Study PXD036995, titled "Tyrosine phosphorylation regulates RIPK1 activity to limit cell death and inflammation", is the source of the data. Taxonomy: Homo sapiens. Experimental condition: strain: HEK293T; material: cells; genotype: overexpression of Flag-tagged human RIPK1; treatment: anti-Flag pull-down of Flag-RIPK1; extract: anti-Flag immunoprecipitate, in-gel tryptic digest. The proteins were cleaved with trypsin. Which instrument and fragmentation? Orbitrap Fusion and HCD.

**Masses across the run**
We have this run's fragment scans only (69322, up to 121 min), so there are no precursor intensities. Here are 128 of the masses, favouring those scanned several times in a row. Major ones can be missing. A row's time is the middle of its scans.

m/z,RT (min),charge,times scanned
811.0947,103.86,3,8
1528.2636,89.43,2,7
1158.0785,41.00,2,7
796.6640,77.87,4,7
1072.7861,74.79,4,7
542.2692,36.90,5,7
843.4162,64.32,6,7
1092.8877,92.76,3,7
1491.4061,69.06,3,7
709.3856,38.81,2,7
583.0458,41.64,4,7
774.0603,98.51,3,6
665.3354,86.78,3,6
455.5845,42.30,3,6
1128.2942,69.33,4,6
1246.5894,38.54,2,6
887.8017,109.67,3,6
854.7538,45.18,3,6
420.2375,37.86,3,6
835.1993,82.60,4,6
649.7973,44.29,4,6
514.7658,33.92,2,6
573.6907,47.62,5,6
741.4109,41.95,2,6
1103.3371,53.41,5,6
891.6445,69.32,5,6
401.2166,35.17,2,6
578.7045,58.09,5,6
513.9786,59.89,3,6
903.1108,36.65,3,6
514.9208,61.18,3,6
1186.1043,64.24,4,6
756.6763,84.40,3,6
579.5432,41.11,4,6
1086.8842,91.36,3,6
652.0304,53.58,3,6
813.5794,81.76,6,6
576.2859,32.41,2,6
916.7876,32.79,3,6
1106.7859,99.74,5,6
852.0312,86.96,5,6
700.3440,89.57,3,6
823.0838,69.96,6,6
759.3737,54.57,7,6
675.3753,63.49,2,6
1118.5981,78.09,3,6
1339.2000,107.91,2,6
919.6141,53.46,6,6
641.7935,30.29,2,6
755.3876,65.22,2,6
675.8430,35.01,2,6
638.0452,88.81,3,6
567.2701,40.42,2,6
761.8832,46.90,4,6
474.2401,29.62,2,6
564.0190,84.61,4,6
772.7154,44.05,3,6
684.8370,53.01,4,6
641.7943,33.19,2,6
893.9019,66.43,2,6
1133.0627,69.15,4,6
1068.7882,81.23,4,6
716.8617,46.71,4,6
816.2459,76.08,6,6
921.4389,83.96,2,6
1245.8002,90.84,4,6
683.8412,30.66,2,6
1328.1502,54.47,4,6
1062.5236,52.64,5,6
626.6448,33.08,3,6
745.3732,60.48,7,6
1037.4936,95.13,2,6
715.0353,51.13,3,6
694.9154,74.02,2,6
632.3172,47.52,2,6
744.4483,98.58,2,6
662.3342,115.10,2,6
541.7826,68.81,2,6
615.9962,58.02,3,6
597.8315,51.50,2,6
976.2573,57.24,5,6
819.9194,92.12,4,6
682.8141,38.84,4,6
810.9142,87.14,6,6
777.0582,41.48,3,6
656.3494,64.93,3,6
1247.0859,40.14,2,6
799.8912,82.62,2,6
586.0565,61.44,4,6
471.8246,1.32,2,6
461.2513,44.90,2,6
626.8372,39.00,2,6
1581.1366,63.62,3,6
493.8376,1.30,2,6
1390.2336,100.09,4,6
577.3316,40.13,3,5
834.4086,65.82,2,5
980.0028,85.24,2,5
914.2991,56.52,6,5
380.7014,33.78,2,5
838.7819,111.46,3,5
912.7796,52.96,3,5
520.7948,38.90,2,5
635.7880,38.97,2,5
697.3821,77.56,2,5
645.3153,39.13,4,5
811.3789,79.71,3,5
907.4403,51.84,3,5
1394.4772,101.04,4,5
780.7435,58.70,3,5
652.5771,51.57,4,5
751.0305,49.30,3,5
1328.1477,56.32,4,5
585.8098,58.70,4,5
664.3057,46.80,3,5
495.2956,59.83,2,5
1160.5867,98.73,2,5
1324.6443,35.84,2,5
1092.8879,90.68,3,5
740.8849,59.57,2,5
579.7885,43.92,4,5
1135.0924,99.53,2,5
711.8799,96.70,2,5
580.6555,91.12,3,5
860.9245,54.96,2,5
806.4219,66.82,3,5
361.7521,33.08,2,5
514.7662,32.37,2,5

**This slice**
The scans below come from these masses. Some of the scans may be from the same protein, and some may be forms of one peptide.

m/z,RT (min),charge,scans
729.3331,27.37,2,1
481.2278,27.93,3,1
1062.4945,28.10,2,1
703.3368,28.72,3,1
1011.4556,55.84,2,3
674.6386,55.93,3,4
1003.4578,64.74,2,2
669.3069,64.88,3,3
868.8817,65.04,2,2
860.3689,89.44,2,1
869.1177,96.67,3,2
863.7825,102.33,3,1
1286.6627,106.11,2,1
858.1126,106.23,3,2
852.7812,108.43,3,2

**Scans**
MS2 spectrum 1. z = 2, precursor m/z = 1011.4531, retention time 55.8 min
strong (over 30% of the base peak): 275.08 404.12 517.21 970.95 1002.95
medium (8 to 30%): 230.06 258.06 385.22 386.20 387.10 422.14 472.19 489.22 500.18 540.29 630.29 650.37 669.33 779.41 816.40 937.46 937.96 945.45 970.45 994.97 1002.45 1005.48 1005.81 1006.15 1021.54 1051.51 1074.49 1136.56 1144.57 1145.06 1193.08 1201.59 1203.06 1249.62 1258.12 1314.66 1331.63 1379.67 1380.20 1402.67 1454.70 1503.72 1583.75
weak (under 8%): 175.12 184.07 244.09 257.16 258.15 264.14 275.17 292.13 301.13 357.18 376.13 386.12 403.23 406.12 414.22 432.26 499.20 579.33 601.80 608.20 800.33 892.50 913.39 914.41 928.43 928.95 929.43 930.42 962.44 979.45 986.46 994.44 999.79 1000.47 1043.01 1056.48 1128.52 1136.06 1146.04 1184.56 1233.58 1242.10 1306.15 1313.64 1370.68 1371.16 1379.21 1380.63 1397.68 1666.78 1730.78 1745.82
Candidate sequences:
1. QYM(+15.99)EGFNDELEAFKER, probability 99%
Annotated peaks: 175.12 [y1], 264.14 [a2], 292.13 [b2], 422.14 [b3-NH3], 432.26 [y3], 579.33 [y4], 608.20 [b5-NH3], 650.37 [y5], 779.41 [y6], 892.50 [y7], 979.45 [p-CH4SO 2+], 1002.45 [p-H2O 2+], 1002.95 [p-NH3 2+], 1021.54 [y8], 1136.56 [y9], 1233.58 [y10-NH3], 1379.67 [y11-H2O], 1397.68 [y11], 1454.70 [y12], 1583.75 [y13], 1666.78 [y14-CH4SO], 1730.78 [y14]

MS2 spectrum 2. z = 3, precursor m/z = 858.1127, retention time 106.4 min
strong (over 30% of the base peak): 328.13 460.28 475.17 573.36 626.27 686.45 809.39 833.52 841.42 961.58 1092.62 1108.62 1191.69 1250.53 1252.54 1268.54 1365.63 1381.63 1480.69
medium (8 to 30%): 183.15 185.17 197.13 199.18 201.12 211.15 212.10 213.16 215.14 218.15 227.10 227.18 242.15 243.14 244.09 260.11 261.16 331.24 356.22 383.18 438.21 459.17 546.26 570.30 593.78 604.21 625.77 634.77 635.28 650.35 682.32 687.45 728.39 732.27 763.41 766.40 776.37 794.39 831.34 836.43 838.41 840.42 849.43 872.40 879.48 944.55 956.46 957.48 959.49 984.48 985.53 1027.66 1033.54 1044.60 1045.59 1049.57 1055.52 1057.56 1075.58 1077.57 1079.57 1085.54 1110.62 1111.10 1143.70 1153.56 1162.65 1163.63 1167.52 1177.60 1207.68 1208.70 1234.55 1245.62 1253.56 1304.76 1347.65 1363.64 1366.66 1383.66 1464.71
Candidate sequences:
1. C(+39.99)ALM(+15.99)EQVAHQTIVMQFILELAK, probability 70%
Annotated peaks: 185.17 [internal-IV-CO], 197.13 [internal-TI-H2O], 199.18 [internal-IL-CO], 201.12 [y2-NH3], 213.16 [internal-IV], 215.14 [internal-TI], 218.15 [y2], 227.18 [internal-IL], 243.14 [internal-LE], 260.11 [internal-MQ], 261.16 [internal-FI], 328.13 [b3], 331.24 [y3], 356.22 [internal-ILE], 438.21 [internal-AHQT], 460.28 [y4], 475.17 [b4], 573.36 [y5], 604.21 [b5], 625.77 [b11-H2O 2+], 626.27 [b11-NH3 2+], 634.77 [b11 2+], 682.32 [b12-H2O 2+], 686.45 [y6], 732.27 [b6], 831.34 [b7], 833.52 [y7], 944.55 [y8-NH3], 961.58 [y8], 1049.57 [y18 2+], 1075.58 [y9-NH3], 1092.62 [y9], 1167.52 [b10], 1191.69 [y10], 1250.53 [b11-H2O], 1268.54 [b11], 1304.76 [y11], 1363.64 [b12-H2O], 1381.63 [b12], 1480.69 [b13]

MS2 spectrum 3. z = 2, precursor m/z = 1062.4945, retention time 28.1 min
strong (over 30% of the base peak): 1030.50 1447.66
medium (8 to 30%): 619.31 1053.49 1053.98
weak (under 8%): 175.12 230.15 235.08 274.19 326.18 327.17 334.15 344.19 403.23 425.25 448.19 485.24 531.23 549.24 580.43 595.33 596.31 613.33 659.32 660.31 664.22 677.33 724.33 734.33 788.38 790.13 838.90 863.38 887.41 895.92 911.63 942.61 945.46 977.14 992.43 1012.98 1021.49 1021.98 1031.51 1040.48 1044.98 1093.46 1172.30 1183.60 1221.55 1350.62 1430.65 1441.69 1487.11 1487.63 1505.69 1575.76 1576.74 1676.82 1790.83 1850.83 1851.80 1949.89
Candidate sequences:
1. SM(+15.99)VNTKPEKTEEDSEEVR, probability 99%
Annotated peaks: 175.12 [y1], 230.15 [internal-TK], 235.08 [b2], 274.19 [y2], 326.18 [internal-NTK-H2O], 334.15 [b3], 344.19 [internal-NTK], 403.23 [y3], 448.19 [b4], 485.24 [b5-CH4SO], 531.23 [b5-H2O], 549.24 [b5], 613.33 [b6-CH4SO], 619.31 [y5], 659.32 [b6-H2O], 660.31 [b6-NH3], 677.33 [b6], 724.33 [y12 2+], 734.33 [y6], 788.38 [y13 2+], 838.90 [y14 2+], 863.38 [y7], 887.41 [y15-NH3 2+], 895.92 [y15 2+], 945.46 [y16 2+], 992.43 [y8], 1030.50 [p-CH4SO 2+], 1031.51 [b9], 1053.49 [p-H2O 2+], 1053.98 [p-NH3 2+], 1093.46 [y9], 1221.55 [y10], 1350.62 [y11], 1441.69 [b13-CH4SO], 1447.66 [y12], 1505.69 [b13], 1575.76 [y13], 1676.82 [y14], 1790.83 [y15], 1949.89 [b17]

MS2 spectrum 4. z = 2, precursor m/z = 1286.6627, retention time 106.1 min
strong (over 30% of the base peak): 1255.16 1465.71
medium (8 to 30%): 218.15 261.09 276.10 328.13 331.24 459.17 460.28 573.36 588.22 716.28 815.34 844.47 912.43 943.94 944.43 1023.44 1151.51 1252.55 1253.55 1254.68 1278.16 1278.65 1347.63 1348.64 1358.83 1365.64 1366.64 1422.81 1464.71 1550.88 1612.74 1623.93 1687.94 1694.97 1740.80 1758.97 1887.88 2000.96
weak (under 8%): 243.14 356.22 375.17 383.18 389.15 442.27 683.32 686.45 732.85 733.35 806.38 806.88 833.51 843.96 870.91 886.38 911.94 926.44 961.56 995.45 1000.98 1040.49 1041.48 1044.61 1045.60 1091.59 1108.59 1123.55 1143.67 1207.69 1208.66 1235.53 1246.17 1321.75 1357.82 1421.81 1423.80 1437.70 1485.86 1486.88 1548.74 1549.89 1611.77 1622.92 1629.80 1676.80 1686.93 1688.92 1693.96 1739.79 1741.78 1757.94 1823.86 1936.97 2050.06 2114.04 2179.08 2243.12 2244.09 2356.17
Candidate sequences:
1. C(+39.99)ALMEQVAHQTIVM(+15.99)QFILELAK, probability 70%
Annotated peaks: 218.15 [y2], 328.13 [b3], 331.24 [y3], 356.22 [internal-ILE], 375.17 [internal-VM(+15.99)Q], 389.15 [internal-MEQ], 442.27 [y4-H2O], 459.17 [b4], 460.28 [y4], 573.36 [y5], 588.22 [b5], 683.32 [b12 2+], 686.45 [y6], 716.28 [b6], 732.85 [b13 2+], 733.35 [b13 2+ 13C], 806.38 [b14 2+], 806.88 [b14 2+ 13C], 815.34 [b7], 833.51 [y7], 843.96 [y14 2+], 844.47 [y14 2+ 13C], 886.38 [b8], 943.94 [b16 2+], 961.56 [y8], 995.45 [a9], 1023.44 [b9], 1044.61 [y9-CH4SO], 1091.59 [y9-NH3], 1108.59 [y9], 1143.67 [y10-CH4SO], 1151.51 [b10], 1207.69 [y10], 1235.53 [b11-NH3], 1252.55 [b11], 1253.55 [b11 13C], 1278.16 [p-NH3 2+], 1278.65 [p-NH3 2+ 13C], 1347.63 [b12-H2O], 1348.64 [b12-H2O 13C], 1357.82 [y12-CH4SO], 1358.83 [y12-CH4SO 13C], 1365.64 [b12], 1366.64 [b12 13C], 1421.81 [y12], 1422.81 [y12 13C], 1464.71 [b13], 1465.71 [b13 13C], 1549.89 [y13], 1550.88 [y13 13C], 1686.93 [y14], 1687.94 [y14 13C], 1693.96 [y15-CH4SO], 1694.97 [y15-CH4SO 13C], 1739.79 [b15], 1757.94 [y15]

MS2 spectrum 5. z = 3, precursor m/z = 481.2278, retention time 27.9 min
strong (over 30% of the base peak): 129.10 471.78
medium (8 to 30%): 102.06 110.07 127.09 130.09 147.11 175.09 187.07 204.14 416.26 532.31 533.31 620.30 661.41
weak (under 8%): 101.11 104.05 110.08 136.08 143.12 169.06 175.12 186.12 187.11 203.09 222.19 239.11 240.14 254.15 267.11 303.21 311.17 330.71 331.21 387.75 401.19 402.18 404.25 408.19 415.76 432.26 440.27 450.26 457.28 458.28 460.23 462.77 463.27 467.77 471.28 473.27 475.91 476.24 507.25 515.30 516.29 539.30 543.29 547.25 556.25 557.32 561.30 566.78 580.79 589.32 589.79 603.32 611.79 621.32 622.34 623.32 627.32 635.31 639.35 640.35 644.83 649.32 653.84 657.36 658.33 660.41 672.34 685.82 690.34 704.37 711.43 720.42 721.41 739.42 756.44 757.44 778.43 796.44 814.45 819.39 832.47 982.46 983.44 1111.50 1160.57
Candidate sequences:
1. AMKEYEEEERK, probability 99%
Annotated peaks: 101.11 [imm(K)], 102.06 [imm(E)], 104.05 [imm(M)], 129.10 [y1-H2O], 130.09 [y1-NH3], 136.08 [imm(Y)], 147.11 [y1], 175.09 [a2], 203.09 [b2], 401.19 [y6-H2O 2+], 432.26 [y3], 543.29 [y4-H2O], 547.25 [y8-H2O 2+], 556.25 [y8 2+], 561.30 [y4], 620.30 [y9 2+], 672.34 [y5-H2O], 685.82 [y10 2+], 690.34 [y5], 819.39 [y6], 982.46 [y7], 1111.50 [y8]
Probably mixed in: EGIKGATVGK, 2+, precursor 480.28. Ions: 187.07 [b2], 204.14 [y2], 303.21 [y3], 404.25 [y4], 532.31 [y6], 657.36 [b7], 660.41 [y7]

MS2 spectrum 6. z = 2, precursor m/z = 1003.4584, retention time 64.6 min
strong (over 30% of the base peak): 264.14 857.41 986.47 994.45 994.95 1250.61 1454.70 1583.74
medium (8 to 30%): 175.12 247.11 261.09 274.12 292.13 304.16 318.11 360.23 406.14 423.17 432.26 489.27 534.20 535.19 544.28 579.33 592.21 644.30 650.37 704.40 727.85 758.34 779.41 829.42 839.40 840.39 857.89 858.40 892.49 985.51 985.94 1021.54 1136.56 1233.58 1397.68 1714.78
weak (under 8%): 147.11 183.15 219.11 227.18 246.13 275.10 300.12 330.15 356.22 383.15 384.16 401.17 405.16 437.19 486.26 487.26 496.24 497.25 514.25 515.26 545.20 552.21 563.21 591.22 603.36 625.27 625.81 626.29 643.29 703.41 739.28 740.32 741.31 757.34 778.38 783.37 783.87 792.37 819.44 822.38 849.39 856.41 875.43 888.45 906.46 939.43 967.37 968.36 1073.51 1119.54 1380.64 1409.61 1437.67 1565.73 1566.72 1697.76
Relative to scan 1, the neutral mass is about 15.99 Da lighter. Shared peaks include that scan's y5, y6, y7, y8, y9, y11, y12 and y13. Shifted by that mass: scan 1's y14 to 1714.78.
Candidate sequences:
1. QYMEGFNDELEAFKER, probability 99%
Annotated peaks: 175.12 [y1], 219.11 [internal-AF], 261.09 [internal-ME], 264.14 [a2], 274.12 [b2-H2O], 275.10 [b2-NH3], 292.13 [b2], 304.16 [y2], 318.11 [internal-MEG], 405.16 [b3-H2O], 406.14 [b3-NH3], 423.17 [b3], 432.26 [y3], 534.20 [b4-H2O], 535.19 [b4-NH3], 552.21 [b4], 579.33 [y4], 591.22 [b5-H2O], 592.21 [b5-NH3], 625.81 [y10 2+], 650.37 [y5], 727.85 [y12 2+], 739.28 [b6-NH3], 779.41 [y6], 783.37 [y13-H2O 2+], 783.87 [y13-NH3 2+], 792.37 [y13 2+], 857.89 [y14 2+], 858.40 [y14 2+ 13C], 892.49 [y7], 939.43 [y15 2+], 967.37 [b8-H2O], 994.45 [p-H2O 2+], 994.95 [p-NH3 2+], 1021.54 [y8], 1119.54 [y9-NH3], 1136.56 [y9], 1233.58 [y10-NH3], 1250.61 [y10], 1380.64 [y11-NH3], 1397.68 [y11], 1437.67 [y12-NH3], 1454.70 [y12], 1565.73 [y13-H2O], 1566.72 [y13-NH3], 1583.74 [y13], 1697.76 [y14-NH3], 1714.78 [y14]

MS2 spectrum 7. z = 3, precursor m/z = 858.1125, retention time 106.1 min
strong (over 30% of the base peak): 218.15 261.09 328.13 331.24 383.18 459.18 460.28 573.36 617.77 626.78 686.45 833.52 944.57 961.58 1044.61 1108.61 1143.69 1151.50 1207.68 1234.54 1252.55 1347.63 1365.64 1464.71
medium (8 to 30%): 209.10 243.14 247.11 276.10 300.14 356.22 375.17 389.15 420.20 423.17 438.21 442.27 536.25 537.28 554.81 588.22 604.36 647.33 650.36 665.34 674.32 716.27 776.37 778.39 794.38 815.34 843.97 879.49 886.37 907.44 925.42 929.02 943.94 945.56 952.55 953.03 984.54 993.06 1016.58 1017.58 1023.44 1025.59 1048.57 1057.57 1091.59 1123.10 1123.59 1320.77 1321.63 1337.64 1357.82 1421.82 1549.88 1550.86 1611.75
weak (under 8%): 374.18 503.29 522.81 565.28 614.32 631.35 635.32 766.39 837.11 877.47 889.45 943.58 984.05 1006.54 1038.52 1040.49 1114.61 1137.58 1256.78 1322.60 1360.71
Candidate sequences:
1. C(+39.99)ALMEQVAHQTIVM(+15.99)QFILELAK, probability 70%
Annotated peaks: 209.10 [internal-AH], 218.15 [y2], 243.14 [internal-LE], 247.11 [internal-VM(+15.99)], 261.09 [internal-ME], 276.10 [internal-M(+15.99)Q], 300.14 [a3], 328.13 [b3], 331.24 [y3], 356.22 [internal-ILE], 374.18 [internal-LME], 375.17 [internal-VM(+15.99)Q], 389.15 [internal-MEQ], 423.17 [internal-M(+15.99)QF], 438.21 [internal-AHQT], 442.27 [y4-H2O], 459.18 [b4], 460.28 [y4], 503.29 [internal-FILE], 522.81 [y9-CH4SO 2+], 536.25 [internal-M(+15.99)QFI], 554.81 [y9 2+], 573.36 [y5], 588.22 [b5], 617.77 [b11-H2O 2+], 626.78 [b11 2+], 674.32 [b12-H2O 2+], 686.45 [y6], 716.27 [b6], 815.34 [b7], 833.52 [y7], 843.97 [y14 2+], 879.49 [y15 2+], 929.02 [y16 2+], 943.94 [b16 2+], 961.58 [y8], 984.05 [y17-H2O 2+], 984.54 [y17-NH3 2+], 993.06 [y17 2+], 1023.44 [b9], 1044.61 [y9-CH4SO], 1048.57 [y18-H2O 2+], 1057.57 [y18 2+], 1091.59 [y9-NH3], 1108.61 [y9], 1123.10 [y19 2+], 1143.69 [y10-CH4SO], 1151.50 [b10], 1207.68 [y10], 1234.54 [b11-H2O], 1252.55 [b11], 1320.77 [y11], 1337.64 [a12], 1347.63 [b12-H2O], 1357.82 [y12-CH4SO], 1365.64 [b12], 1421.82 [y12], 1464.71 [b13], 1549.88 [y13], 1611.75 [b14]

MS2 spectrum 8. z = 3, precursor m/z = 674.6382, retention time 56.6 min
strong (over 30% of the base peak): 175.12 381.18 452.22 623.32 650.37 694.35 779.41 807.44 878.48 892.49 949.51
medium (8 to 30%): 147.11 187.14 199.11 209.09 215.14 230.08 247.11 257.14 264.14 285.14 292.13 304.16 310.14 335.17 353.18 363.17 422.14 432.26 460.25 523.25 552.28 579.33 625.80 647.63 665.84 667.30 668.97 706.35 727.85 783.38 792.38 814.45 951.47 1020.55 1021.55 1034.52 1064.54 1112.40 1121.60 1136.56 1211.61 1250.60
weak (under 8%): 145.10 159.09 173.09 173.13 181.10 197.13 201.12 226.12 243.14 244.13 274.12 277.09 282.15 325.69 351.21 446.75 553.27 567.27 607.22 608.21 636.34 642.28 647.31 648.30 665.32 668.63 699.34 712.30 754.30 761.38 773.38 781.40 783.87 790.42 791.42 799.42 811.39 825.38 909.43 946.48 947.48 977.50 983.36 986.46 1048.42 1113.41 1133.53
The same neutral mass as scan 1, in a different charge state. Recurring here: scan 1's b2, y1, y3, y4, y5, y6, y7 and y9.
Candidate sequences:
1. QYM(+15.99)EGFNDELEAFKER, probability 99%
Annotated peaks: 175.12 [y1], 264.14 [a2], 274.12 [b2-H2O], 292.13 [b2], 304.16 [y2], 325.69 [y5 2+], 422.14 [b3-NH3], 432.26 [y3], 446.75 [y7 2+], 579.33 [y4], 607.22 [b5-H2O], 608.21 [b5-NH3], 625.80 [y10 2+], 650.37 [y5], 668.63 [p-H2O 3+], 668.97 [p-NH3 3+], 699.34 [y11 2+], 727.85 [y12 2+], 754.30 [b6-H2O], 779.41 [y6], 783.38 [y13-H2O 2+], 783.87 [y13-NH3 2+], 792.38 [y13 2+], 892.49 [y7], 983.36 [b8-H2O], 1112.40 [b9-H2O], 1136.56 [y9], 1250.60 [y10]

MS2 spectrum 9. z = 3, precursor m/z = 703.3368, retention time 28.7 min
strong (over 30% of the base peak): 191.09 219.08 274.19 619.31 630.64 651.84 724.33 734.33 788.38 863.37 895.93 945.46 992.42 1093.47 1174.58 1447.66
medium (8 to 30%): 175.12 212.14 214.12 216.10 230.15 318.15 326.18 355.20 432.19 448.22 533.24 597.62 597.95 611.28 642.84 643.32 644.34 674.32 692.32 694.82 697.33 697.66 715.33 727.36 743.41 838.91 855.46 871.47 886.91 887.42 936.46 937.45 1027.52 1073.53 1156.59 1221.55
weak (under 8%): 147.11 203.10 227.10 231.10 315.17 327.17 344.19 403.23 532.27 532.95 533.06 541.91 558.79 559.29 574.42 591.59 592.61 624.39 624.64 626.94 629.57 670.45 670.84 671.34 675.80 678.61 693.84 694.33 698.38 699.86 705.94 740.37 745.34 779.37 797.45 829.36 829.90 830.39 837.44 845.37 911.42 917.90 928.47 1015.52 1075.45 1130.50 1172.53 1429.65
Compared with scan 3, the neutral mass is about 15.99 Da lighter. Shared peaks include scan 3's y9, y10, y12, y12 2+, y13 2+, y14 2+, y15 2+ and y16 2+. Moved by the same mass: scan 3's b5 to 533.24, b9 to 1015.52.
Candidate sequences:
1. SMVNTKPEKTEEDSEEVR, probability 99%
Annotated peaks: 175.12 [y1], 191.09 [a2], 203.10 [internal-TE-CO], 212.14 [internal-TK-H2O], 214.12 [internal-VN], 216.10 [internal-NT], 219.08 [b2], 227.10 [internal-PE], 230.15 [internal-TK], 231.10 [internal-TE], 274.19 [y2], 315.17 [internal-VNT], 318.15 [b3], 326.18 [internal-NTK-H2O], 344.19 [internal-NTK], 355.20 [internal-KPE], 403.23 [y3], 432.19 [b4], 532.27 [y4], 533.24 [b5], 558.79 [b10 2+], 597.62 [y15 3+], 597.95 [y15 3+ 13C], 611.28 [y10 2+], 619.31 [y5], 630.64 [y16 3+], 643.32 [b6-H2O], 674.32 [y17 3+], 675.80 [y11 2+], 697.33 [p-H2O 3+], 697.66 [p-NH3 3+], 715.33 [y12-H2O 2+], 724.33 [y12 2+], 734.33 [y6], 740.37 [b7-H2O], 745.34 [b13 2+], 779.37 [y13-H2O 2+], 788.38 [y13 2+], 829.90 [y14-H2O 2+], 830.39 [y14-NH3 2+], 838.91 [y14 2+], 845.37 [y7-H2O], 863.37 [y7], 886.91 [y15-H2O 2+], 895.93 [y15 2+], 917.90 [b16 2+], 936.46 [y16-H2O 2+], 945.46 [y16 2+], 992.42 [y8], 1015.52 [b9], 1075.45 [y9-H2O], 1093.47 [y9], 1221.55 [y10], 1429.65 [y12-H2O], 1447.66 [y12]

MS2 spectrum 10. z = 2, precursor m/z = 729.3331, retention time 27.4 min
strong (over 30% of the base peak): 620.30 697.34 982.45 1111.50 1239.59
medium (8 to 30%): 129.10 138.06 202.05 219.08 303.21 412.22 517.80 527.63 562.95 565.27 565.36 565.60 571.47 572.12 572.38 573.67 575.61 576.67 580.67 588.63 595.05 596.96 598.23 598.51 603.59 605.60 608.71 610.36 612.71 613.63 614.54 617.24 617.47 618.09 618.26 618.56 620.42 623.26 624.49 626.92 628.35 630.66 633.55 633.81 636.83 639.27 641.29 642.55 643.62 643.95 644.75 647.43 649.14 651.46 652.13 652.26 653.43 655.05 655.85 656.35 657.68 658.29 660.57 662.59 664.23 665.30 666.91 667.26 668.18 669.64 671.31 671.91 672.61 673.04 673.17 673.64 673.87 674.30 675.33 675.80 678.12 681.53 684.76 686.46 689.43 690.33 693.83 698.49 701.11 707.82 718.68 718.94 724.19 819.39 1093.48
Relative to scan 5, the neutral mass is about 15.99 Da heavier. Recurring here: that scan's y6, y7, y8 and y9 2+. Moved by the same mass: that scan's b2 to 219.08.
Candidate sequences:
1. AM(+15.99)KEYEEEERK, probability 99%
Annotated peaks: 129.10 [y1-H2O], 219.08 [b2], 303.21 [y2], 412.22 [b4-CH4SO], 620.30 [y9 2+], 697.34 [p-CH4SO 2+], 819.39 [y6], 982.45 [y7], 1093.48 [y8-H2O], 1111.50 [y8], 1239.59 [y9]

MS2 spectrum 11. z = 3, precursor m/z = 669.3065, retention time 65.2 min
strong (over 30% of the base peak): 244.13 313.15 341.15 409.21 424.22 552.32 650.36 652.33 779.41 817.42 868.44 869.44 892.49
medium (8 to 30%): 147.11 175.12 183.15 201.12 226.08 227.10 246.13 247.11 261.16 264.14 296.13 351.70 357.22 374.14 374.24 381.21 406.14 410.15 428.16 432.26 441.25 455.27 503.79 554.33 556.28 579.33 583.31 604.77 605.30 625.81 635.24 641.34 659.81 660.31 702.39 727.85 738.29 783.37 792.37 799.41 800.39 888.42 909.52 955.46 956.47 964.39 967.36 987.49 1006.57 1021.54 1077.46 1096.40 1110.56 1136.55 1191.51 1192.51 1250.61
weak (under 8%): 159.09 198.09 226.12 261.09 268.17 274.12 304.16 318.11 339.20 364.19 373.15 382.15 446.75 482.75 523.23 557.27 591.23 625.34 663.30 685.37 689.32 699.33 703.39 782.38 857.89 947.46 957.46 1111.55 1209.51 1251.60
The same neutral mass as scan 6, at another charge. The peaks in common include scan 6's y7, y8, y9, y10, y10 2+, y12 2+, y13 2+ and y14 2+.
Candidate sequences:
1. QYMEGFNDELEAFKER, probability 99%
Annotated peaks: 175.12 [y1], 264.14 [a2], 274.12 [b2-H2O], 304.16 [y2], 318.11 [internal-MEG], 406.14 [b3-NH3], 432.26 [y3], 446.75 [y7 2+], 579.33 [y4], 591.23 [b5-H2O], 625.81 [y10 2+], 650.36 [y5], 663.30 [p-H2O 3+], 699.33 [y11 2+], 727.85 [y12 2+], 738.29 [b6-H2O], 779.41 [y6], 783.37 [y13-H2O 2+], 792.37 [y13 2+], 857.89 [y14 2+], 892.49 [y7], 967.36 [b8-H2O], 1021.54 [y8], 1096.40 [b9-H2O], 1136.55 [y9], 1209.51 [b10-H2O], 1250.61 [y10]

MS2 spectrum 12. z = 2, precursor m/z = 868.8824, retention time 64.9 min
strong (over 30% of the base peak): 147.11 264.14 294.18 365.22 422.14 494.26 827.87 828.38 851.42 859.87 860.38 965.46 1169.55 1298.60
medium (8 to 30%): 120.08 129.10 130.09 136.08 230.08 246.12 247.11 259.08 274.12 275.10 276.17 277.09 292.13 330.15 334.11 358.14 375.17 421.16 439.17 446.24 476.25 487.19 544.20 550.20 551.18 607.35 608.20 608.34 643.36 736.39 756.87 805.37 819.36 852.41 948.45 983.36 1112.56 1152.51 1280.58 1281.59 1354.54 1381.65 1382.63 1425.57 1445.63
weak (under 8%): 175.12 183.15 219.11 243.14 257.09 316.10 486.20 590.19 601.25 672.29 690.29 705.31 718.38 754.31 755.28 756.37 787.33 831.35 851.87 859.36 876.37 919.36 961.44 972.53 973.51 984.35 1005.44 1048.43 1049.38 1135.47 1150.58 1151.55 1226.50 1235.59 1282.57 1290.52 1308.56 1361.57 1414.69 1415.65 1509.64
Relative to scan 1, the neutral mass is about 285.14 Da lighter. The peaks in common include that scan's b2. Shifted by that mass: that scan's y3 to 147.11 (y1 here), y4 to 294.18 (y2 here), y5 to 365.22 (y3 here), y6 to 494.26 (y4 here), y7 to 607.35 (y5 here).
Candidate sequences:
1. QYM(+15.99)EGFNDELEAFK, probability 99%
Annotated peaks: 120.08 [imm(F)], 129.10 [y1-H2O], 130.09 [y1-NH3], 136.08 [imm(Y)], 147.11 [y1], 219.11 [internal-AF], 243.14 [internal-EL], 259.08 [internal-M(+15.99)E-H2O], 264.14 [a2], 274.12 [b2-H2O], 275.10 [b2-NH3], 276.17 [y2-H2O], 277.09 [internal-M(+15.99)E], 292.13 [b2], 294.18 [y2], 316.10 [internal-M(+15.99)EG-H2O], 334.11 [internal-M(+15.99)EG], 365.22 [y3], 375.17 [b3-CH4SO], 421.16 [b3-H2O], 422.14 [b3-NH3], 439.17 [b3], 476.25 [y4-H2O], 494.26 [y4], 550.20 [b4-H2O], 551.18 [b4-NH3], 607.35 [y5], 608.20 [b5-NH3], 718.38 [y6-H2O], 736.39 [y6], 851.42 [y7], 859.87 [p-H2O 2+], 860.38 [p-NH3 2+], 965.46 [y8], 983.36 [b8-H2O], 984.35 [b8-NH3], 1151.55 [y10-H2O], 1169.55 [y10], 1280.58 [y11-H2O], 1281.59 [y11-H2O 13C], 1298.60 [y11], 1354.54 [b11-H2O], 1425.57 [b12-H2O], 1445.63 [y12]

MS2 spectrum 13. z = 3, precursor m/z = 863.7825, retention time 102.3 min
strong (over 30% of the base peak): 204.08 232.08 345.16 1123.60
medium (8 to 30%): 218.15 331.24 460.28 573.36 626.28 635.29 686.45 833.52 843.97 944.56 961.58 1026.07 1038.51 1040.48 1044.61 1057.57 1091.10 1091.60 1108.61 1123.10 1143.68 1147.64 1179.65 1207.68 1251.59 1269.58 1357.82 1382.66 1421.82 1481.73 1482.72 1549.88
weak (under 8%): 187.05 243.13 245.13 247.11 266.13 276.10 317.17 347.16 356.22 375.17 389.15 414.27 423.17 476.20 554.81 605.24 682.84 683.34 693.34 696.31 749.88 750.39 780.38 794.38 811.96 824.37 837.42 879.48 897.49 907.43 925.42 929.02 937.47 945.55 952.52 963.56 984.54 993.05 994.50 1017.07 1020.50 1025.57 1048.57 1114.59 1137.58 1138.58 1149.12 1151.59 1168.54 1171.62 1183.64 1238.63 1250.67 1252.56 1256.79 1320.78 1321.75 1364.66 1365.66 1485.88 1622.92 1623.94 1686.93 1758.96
Candidate sequences:
1. C(+57.02)ALMEQVAHQTIVM(+15.99)QFILELAK, probability 99%
Annotated peaks: 204.08 [a2], 218.15 [y2], 232.08 [b2], 243.13 [internal-LE], 245.13 [internal-LM], 247.11 [internal-VM(+15.99)], 266.13 [internal-HQ], 276.10 [internal-M(+15.99)Q], 317.17 [a3], 331.24 [y3], 345.16 [b3], 356.22 [internal-ILE], 375.17 [internal-VM(+15.99)Q], 389.15 [internal-MEQ], 423.17 [internal-M(+15.99)QF], 460.28 [y4], 476.20 [b4], 554.81 [y9 2+], 573.36 [y5], 605.24 [b5], 626.28 [b11-H2O 2+], 635.29 [b11 2+], 682.84 [b12-H2O 2+], 683.34 [b12-H2O 2+ 13C], 686.45 [y6], 833.52 [y7], 843.97 [y14 2+], 879.48 [y15 2+], 929.02 [y16 2+], 944.56 [y8-NH3], 961.58 [y8], 984.54 [y17-NH3 2+], 993.05 [y17 2+], 1025.57 [y18-CH4SO 2+], 1026.07 [y18-CH4SO 2+ 13C], 1040.48 [b9], 1044.61 [y9-CH4SO], 1048.57 [y18-H2O 2+], 1057.57 [y18 2+], 1091.10 [y19-CH4SO 2+], 1091.60 [y9-NH3], 1108.61 [y9], 1114.59 [y19-NH3 2+], 1123.10 [y19 2+], 1123.60 [y19 2+ 13C], 1143.68 [y10-CH4SO], 1147.64 [y20-CH4SO 2+], 1168.54 [b10], 1179.65 [y20 2+], 1207.68 [y10], 1252.56 [b11-NH3], 1269.58 [b11], 1320.78 [y11], 1357.82 [y12-CH4SO], 1364.66 [b12-H2O], 1365.66 [b12-H2O 13C], 1382.66 [b12], 1421.82 [y12], 1481.73 [b13], 1482.72 [b13 13C], 1485.88 [y13-CH4SO], 1549.88 [y13], 1686.93 [y14]

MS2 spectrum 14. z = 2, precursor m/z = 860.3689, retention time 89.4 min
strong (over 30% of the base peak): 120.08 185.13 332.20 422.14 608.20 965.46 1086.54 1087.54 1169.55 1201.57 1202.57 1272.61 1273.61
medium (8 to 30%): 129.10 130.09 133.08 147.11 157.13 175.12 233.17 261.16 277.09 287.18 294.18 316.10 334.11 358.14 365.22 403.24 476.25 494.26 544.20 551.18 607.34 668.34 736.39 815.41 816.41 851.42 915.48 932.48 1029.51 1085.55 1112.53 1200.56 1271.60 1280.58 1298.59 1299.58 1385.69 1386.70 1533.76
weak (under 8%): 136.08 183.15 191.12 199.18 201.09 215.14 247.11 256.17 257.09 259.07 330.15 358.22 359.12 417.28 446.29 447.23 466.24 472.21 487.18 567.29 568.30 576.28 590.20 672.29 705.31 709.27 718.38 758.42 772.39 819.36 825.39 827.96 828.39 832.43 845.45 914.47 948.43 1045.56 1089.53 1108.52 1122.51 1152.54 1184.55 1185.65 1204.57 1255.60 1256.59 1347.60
Compared with scan 12, the neutral mass is about 17.03 Da lighter. Recurring here: scan 12's y3, y4, y5, y6, y7, y8, y10 and y11. Moved by the same mass: that scan's b3 to 422.14.
Candidate sequences:
1. (-17.03)-QYM(+15.99)EGFNDELEAFK, probability 99%
Annotated peaks: 120.08 [imm(F)], 129.10 [y1-H2O], 130.09 [y1-NH3], 136.08 [imm(Y)], 147.11 [y1], 247.11 [a2], 257.09 [b2-H2O], 294.18 [y2], 316.10 [internal-M(+15.99)EG-H2O], 334.11 [internal-M(+15.99)EG], 359.12 [internal-NDE], 365.22 [y3], 422.14 [b3], 476.25 [y4-H2O], 487.18 [b4-CH4SO], 494.26 [y4], 544.20 [b5-CH4SO], 551.18 [b4], 590.20 [b5-H2O], 607.34 [y5], 608.20 [b5], 718.38 [y6-H2O], 736.39 [y6], 851.42 [y7], 948.43 [y8-NH3], 965.46 [y8], 1112.53 [y9], 1169.55 [y10], 1280.58 [y11-H2O], 1298.59 [y11]

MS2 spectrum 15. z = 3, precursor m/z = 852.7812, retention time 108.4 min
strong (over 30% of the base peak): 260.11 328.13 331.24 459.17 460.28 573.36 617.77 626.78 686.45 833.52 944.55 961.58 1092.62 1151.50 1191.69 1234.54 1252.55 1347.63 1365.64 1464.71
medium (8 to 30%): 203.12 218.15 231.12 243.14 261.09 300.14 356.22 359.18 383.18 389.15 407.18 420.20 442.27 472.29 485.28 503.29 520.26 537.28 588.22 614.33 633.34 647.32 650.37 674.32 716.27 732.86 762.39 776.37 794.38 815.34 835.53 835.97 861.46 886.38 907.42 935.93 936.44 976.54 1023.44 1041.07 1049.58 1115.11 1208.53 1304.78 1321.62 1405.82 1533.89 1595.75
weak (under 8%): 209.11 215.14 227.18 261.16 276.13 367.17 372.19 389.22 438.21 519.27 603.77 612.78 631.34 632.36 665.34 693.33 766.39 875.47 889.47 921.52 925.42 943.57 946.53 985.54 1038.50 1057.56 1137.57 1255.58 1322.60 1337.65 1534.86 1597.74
Relative to scan 13, this peptide measures about 33.00 Da lighter. Shared peaks include scan 13's y2, y3, y4, y5, y6, y7 and y8.
Candidate sequences:
1. C(+39.99)ALMEQVAHQTIVMQFILELAK, probability 70%
Annotated peaks: 203.12 [internal-VM-CO], 209.11 [internal-AH], 215.14 [internal-TI], 218.15 [y2], 227.18 [internal-IL], 231.12 [internal-VM], 243.14 [internal-LE], 260.11 [internal-MQ], 261.09 [internal-ME], 261.16 [internal-FI], 276.13 [internal-QF], 300.14 [a3], 328.13 [b3], 331.24 [y3], 356.22 [internal-ILE], 359.18 [internal-VMQ], 367.17 [internal-HQT], 389.15 [internal-MEQ], 389.22 [internal-QFI], 407.18 [internal-MQF], 438.21 [internal-AHQT], 442.27 [y4-H2O], 459.17 [b4], 460.28 [y4], 472.29 [y8-H2O 2+], 503.29 [internal-FILE], 520.26 [internal-MQFI], 573.36 [y5], 588.22 [b5], 617.77 [b11-H2O 2+], 626.78 [b11 2+], 674.32 [b12-H2O 2+], 686.45 [y6], 716.27 [b6], 732.86 [b13 2+], 815.34 [b7], 833.52 [y7], 835.97 [y14 2+], 886.38 [b8], 935.93 [b16 2+], 936.44 [b16 2+ 13C], 943.57 [y8-H2O], 944.55 [y8-NH3], 961.58 [y8], 976.54 [y17-NH3 2+], 1023.44 [b9], 1041.07 [y18-NH3 2+], 1049.58 [y18 2+], 1092.62 [y9], 1115.11 [y19 2+], 1151.50 [b10], 1191.69 [y10], 1234.54 [b11-H2O], 1252.55 [b11], 1304.78 [y11], 1337.65 [a12], 1347.63 [b12-H2O], 1365.64 [b12], 1405.82 [y12], 1464.71 [b13], 1533.89 [y13], 1595.75 [b14]

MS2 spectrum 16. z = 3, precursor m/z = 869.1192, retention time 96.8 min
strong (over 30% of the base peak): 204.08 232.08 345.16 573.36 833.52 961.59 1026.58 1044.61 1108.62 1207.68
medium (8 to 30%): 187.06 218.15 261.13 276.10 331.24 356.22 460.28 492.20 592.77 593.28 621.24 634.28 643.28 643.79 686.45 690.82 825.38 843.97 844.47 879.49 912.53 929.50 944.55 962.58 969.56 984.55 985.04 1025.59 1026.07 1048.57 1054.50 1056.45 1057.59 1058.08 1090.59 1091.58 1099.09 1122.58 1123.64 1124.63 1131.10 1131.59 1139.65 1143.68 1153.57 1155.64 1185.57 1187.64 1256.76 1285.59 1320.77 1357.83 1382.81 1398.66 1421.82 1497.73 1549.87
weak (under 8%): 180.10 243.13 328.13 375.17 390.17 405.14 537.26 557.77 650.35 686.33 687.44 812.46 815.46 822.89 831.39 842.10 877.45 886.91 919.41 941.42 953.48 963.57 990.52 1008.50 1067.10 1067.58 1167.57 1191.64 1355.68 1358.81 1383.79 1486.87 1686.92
Compared with scan 13, this peptide measures about 16.01 Da heavier. Shared peaks include that scan's y10, y11, y12, y13, y14, y14 2+, y15 2+ and y18 2+. Moved by the same mass, divided by the ion's charge: scan 13's b5 to 621.24, b11 to 1285.59, b12 to 1398.66, b13 to 1497.73, y19 2+ to 1131.10.
Candidate sequences:
1. C(+57.02)ALM(+15.99)EQVAHQTIVM(+15.99)QFILELAK, probability 99%
Annotated peaks: 204.08 [a2], 218.15 [y2], 232.08 [b2], 243.13 [internal-LE], 261.13 [internal-LM(+15.99)], 276.10 [internal-M(+15.99)Q], 331.24 [y3], 345.16 [b3], 356.22 [internal-ILE], 375.17 [internal-VM(+15.99)Q], 390.17 [internal-LM(+15.99)E], 405.14 [internal-M(+15.99)EQ], 460.28 [y4], 492.20 [b4], 573.36 [y5], 592.77 [b10 2+], 621.24 [b5], 634.28 [b11-H2O 2+], 643.28 [b11 2+], 686.45 [y6], 690.82 [b12-H2O 2+], 822.89 [b14 2+], 833.52 [y7], 843.97 [y14 2+], 844.47 [y14 2+ 13C], 879.49 [y15 2+], 886.91 [b15 2+], 919.41 [b8], 944.55 [y8-NH3], 961.59 [y8], 984.55 [y17-NH3 2+], 1044.61 [y9-CH4SO], 1048.57 [y18-H2O 2+], 1056.45 [b9], 1057.59 [y18 2+], 1090.59 [y9-H2O], 1091.58 [y9-NH3], 1099.09 [y19-CH4SO 2+], 1108.62 [y9], 1122.58 [y19-NH3 2+], 1131.10 [y19 2+], 1131.59 [y19 2+ 13C], 1143.68 [y10-CH4SO], 1155.64 [y20-CH4SO 2+], 1187.64 [y20 2+], 1207.68 [y10], 1256.76 [y11-CH4SO], 1285.59 [b11], 1320.77 [y11], 1398.66 [b12], 1421.82 [y12], 1497.73 [b13], 1549.87 [y13], 1686.92 [y14]

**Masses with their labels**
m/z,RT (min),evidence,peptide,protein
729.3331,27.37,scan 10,AM(+15.99)KEYEEEERK,CDC37
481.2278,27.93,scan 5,AMKEYEEEERK,CDC37
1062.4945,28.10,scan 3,SM(+15.99)VNTKPEKTEEDSEEVR,CDC37
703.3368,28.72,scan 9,SMVNTKPEKTEEDSEEVR,CDC37
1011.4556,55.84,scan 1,QYM(+15.99)EGFNDELEAFKER,CDC37
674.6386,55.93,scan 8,QYM(+15.99)EGFNDELEAFKER,CDC37
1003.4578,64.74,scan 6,QYMEGFNDELEAFKER,CDC37
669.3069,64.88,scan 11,QYMEGFNDELEAFKER,CDC37
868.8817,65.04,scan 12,QYM(+15.99)EGFNDELEAFK,CDC37
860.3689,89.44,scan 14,(-17.03)-QYM(+15.99)EGFNDELEAFK,CDC37
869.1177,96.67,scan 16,C(+57.02)ALM(+15.99)EQVAHQTIVM(+15.99)QFILELAK,CDC37
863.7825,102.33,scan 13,C(+57.02)ALMEQVAHQTIVM(+15.99)QFILELAK,CDC37
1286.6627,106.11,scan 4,C(+39.99)ALMEQVAHQTIVM(+15.99)QFILELAK (uncertain),"CDC37, if the peptide is right"
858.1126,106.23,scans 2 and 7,C(+39.99)ALM(+15.99)EQVAHQTIVMQFILELAK (uncertain),"CDC37, if the peptide is right"
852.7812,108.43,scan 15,C(+39.99)ALMEQVAHQTIVMQFILELAK (uncertain),"CDC37, if the peptide is right"

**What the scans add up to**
- Scans 1, 3, 5, 6, 8, 9, 10, 11, 12, 13, 14 and 16: 5 peptides of Hsp90 co-chaperone Cdc37 (CDC37, Q16543). These scans cover residues 127-144, 203-224, 247-262 and 274-284 of its 378 residues. Scans 2, 4, 7 and 15 may belong here too.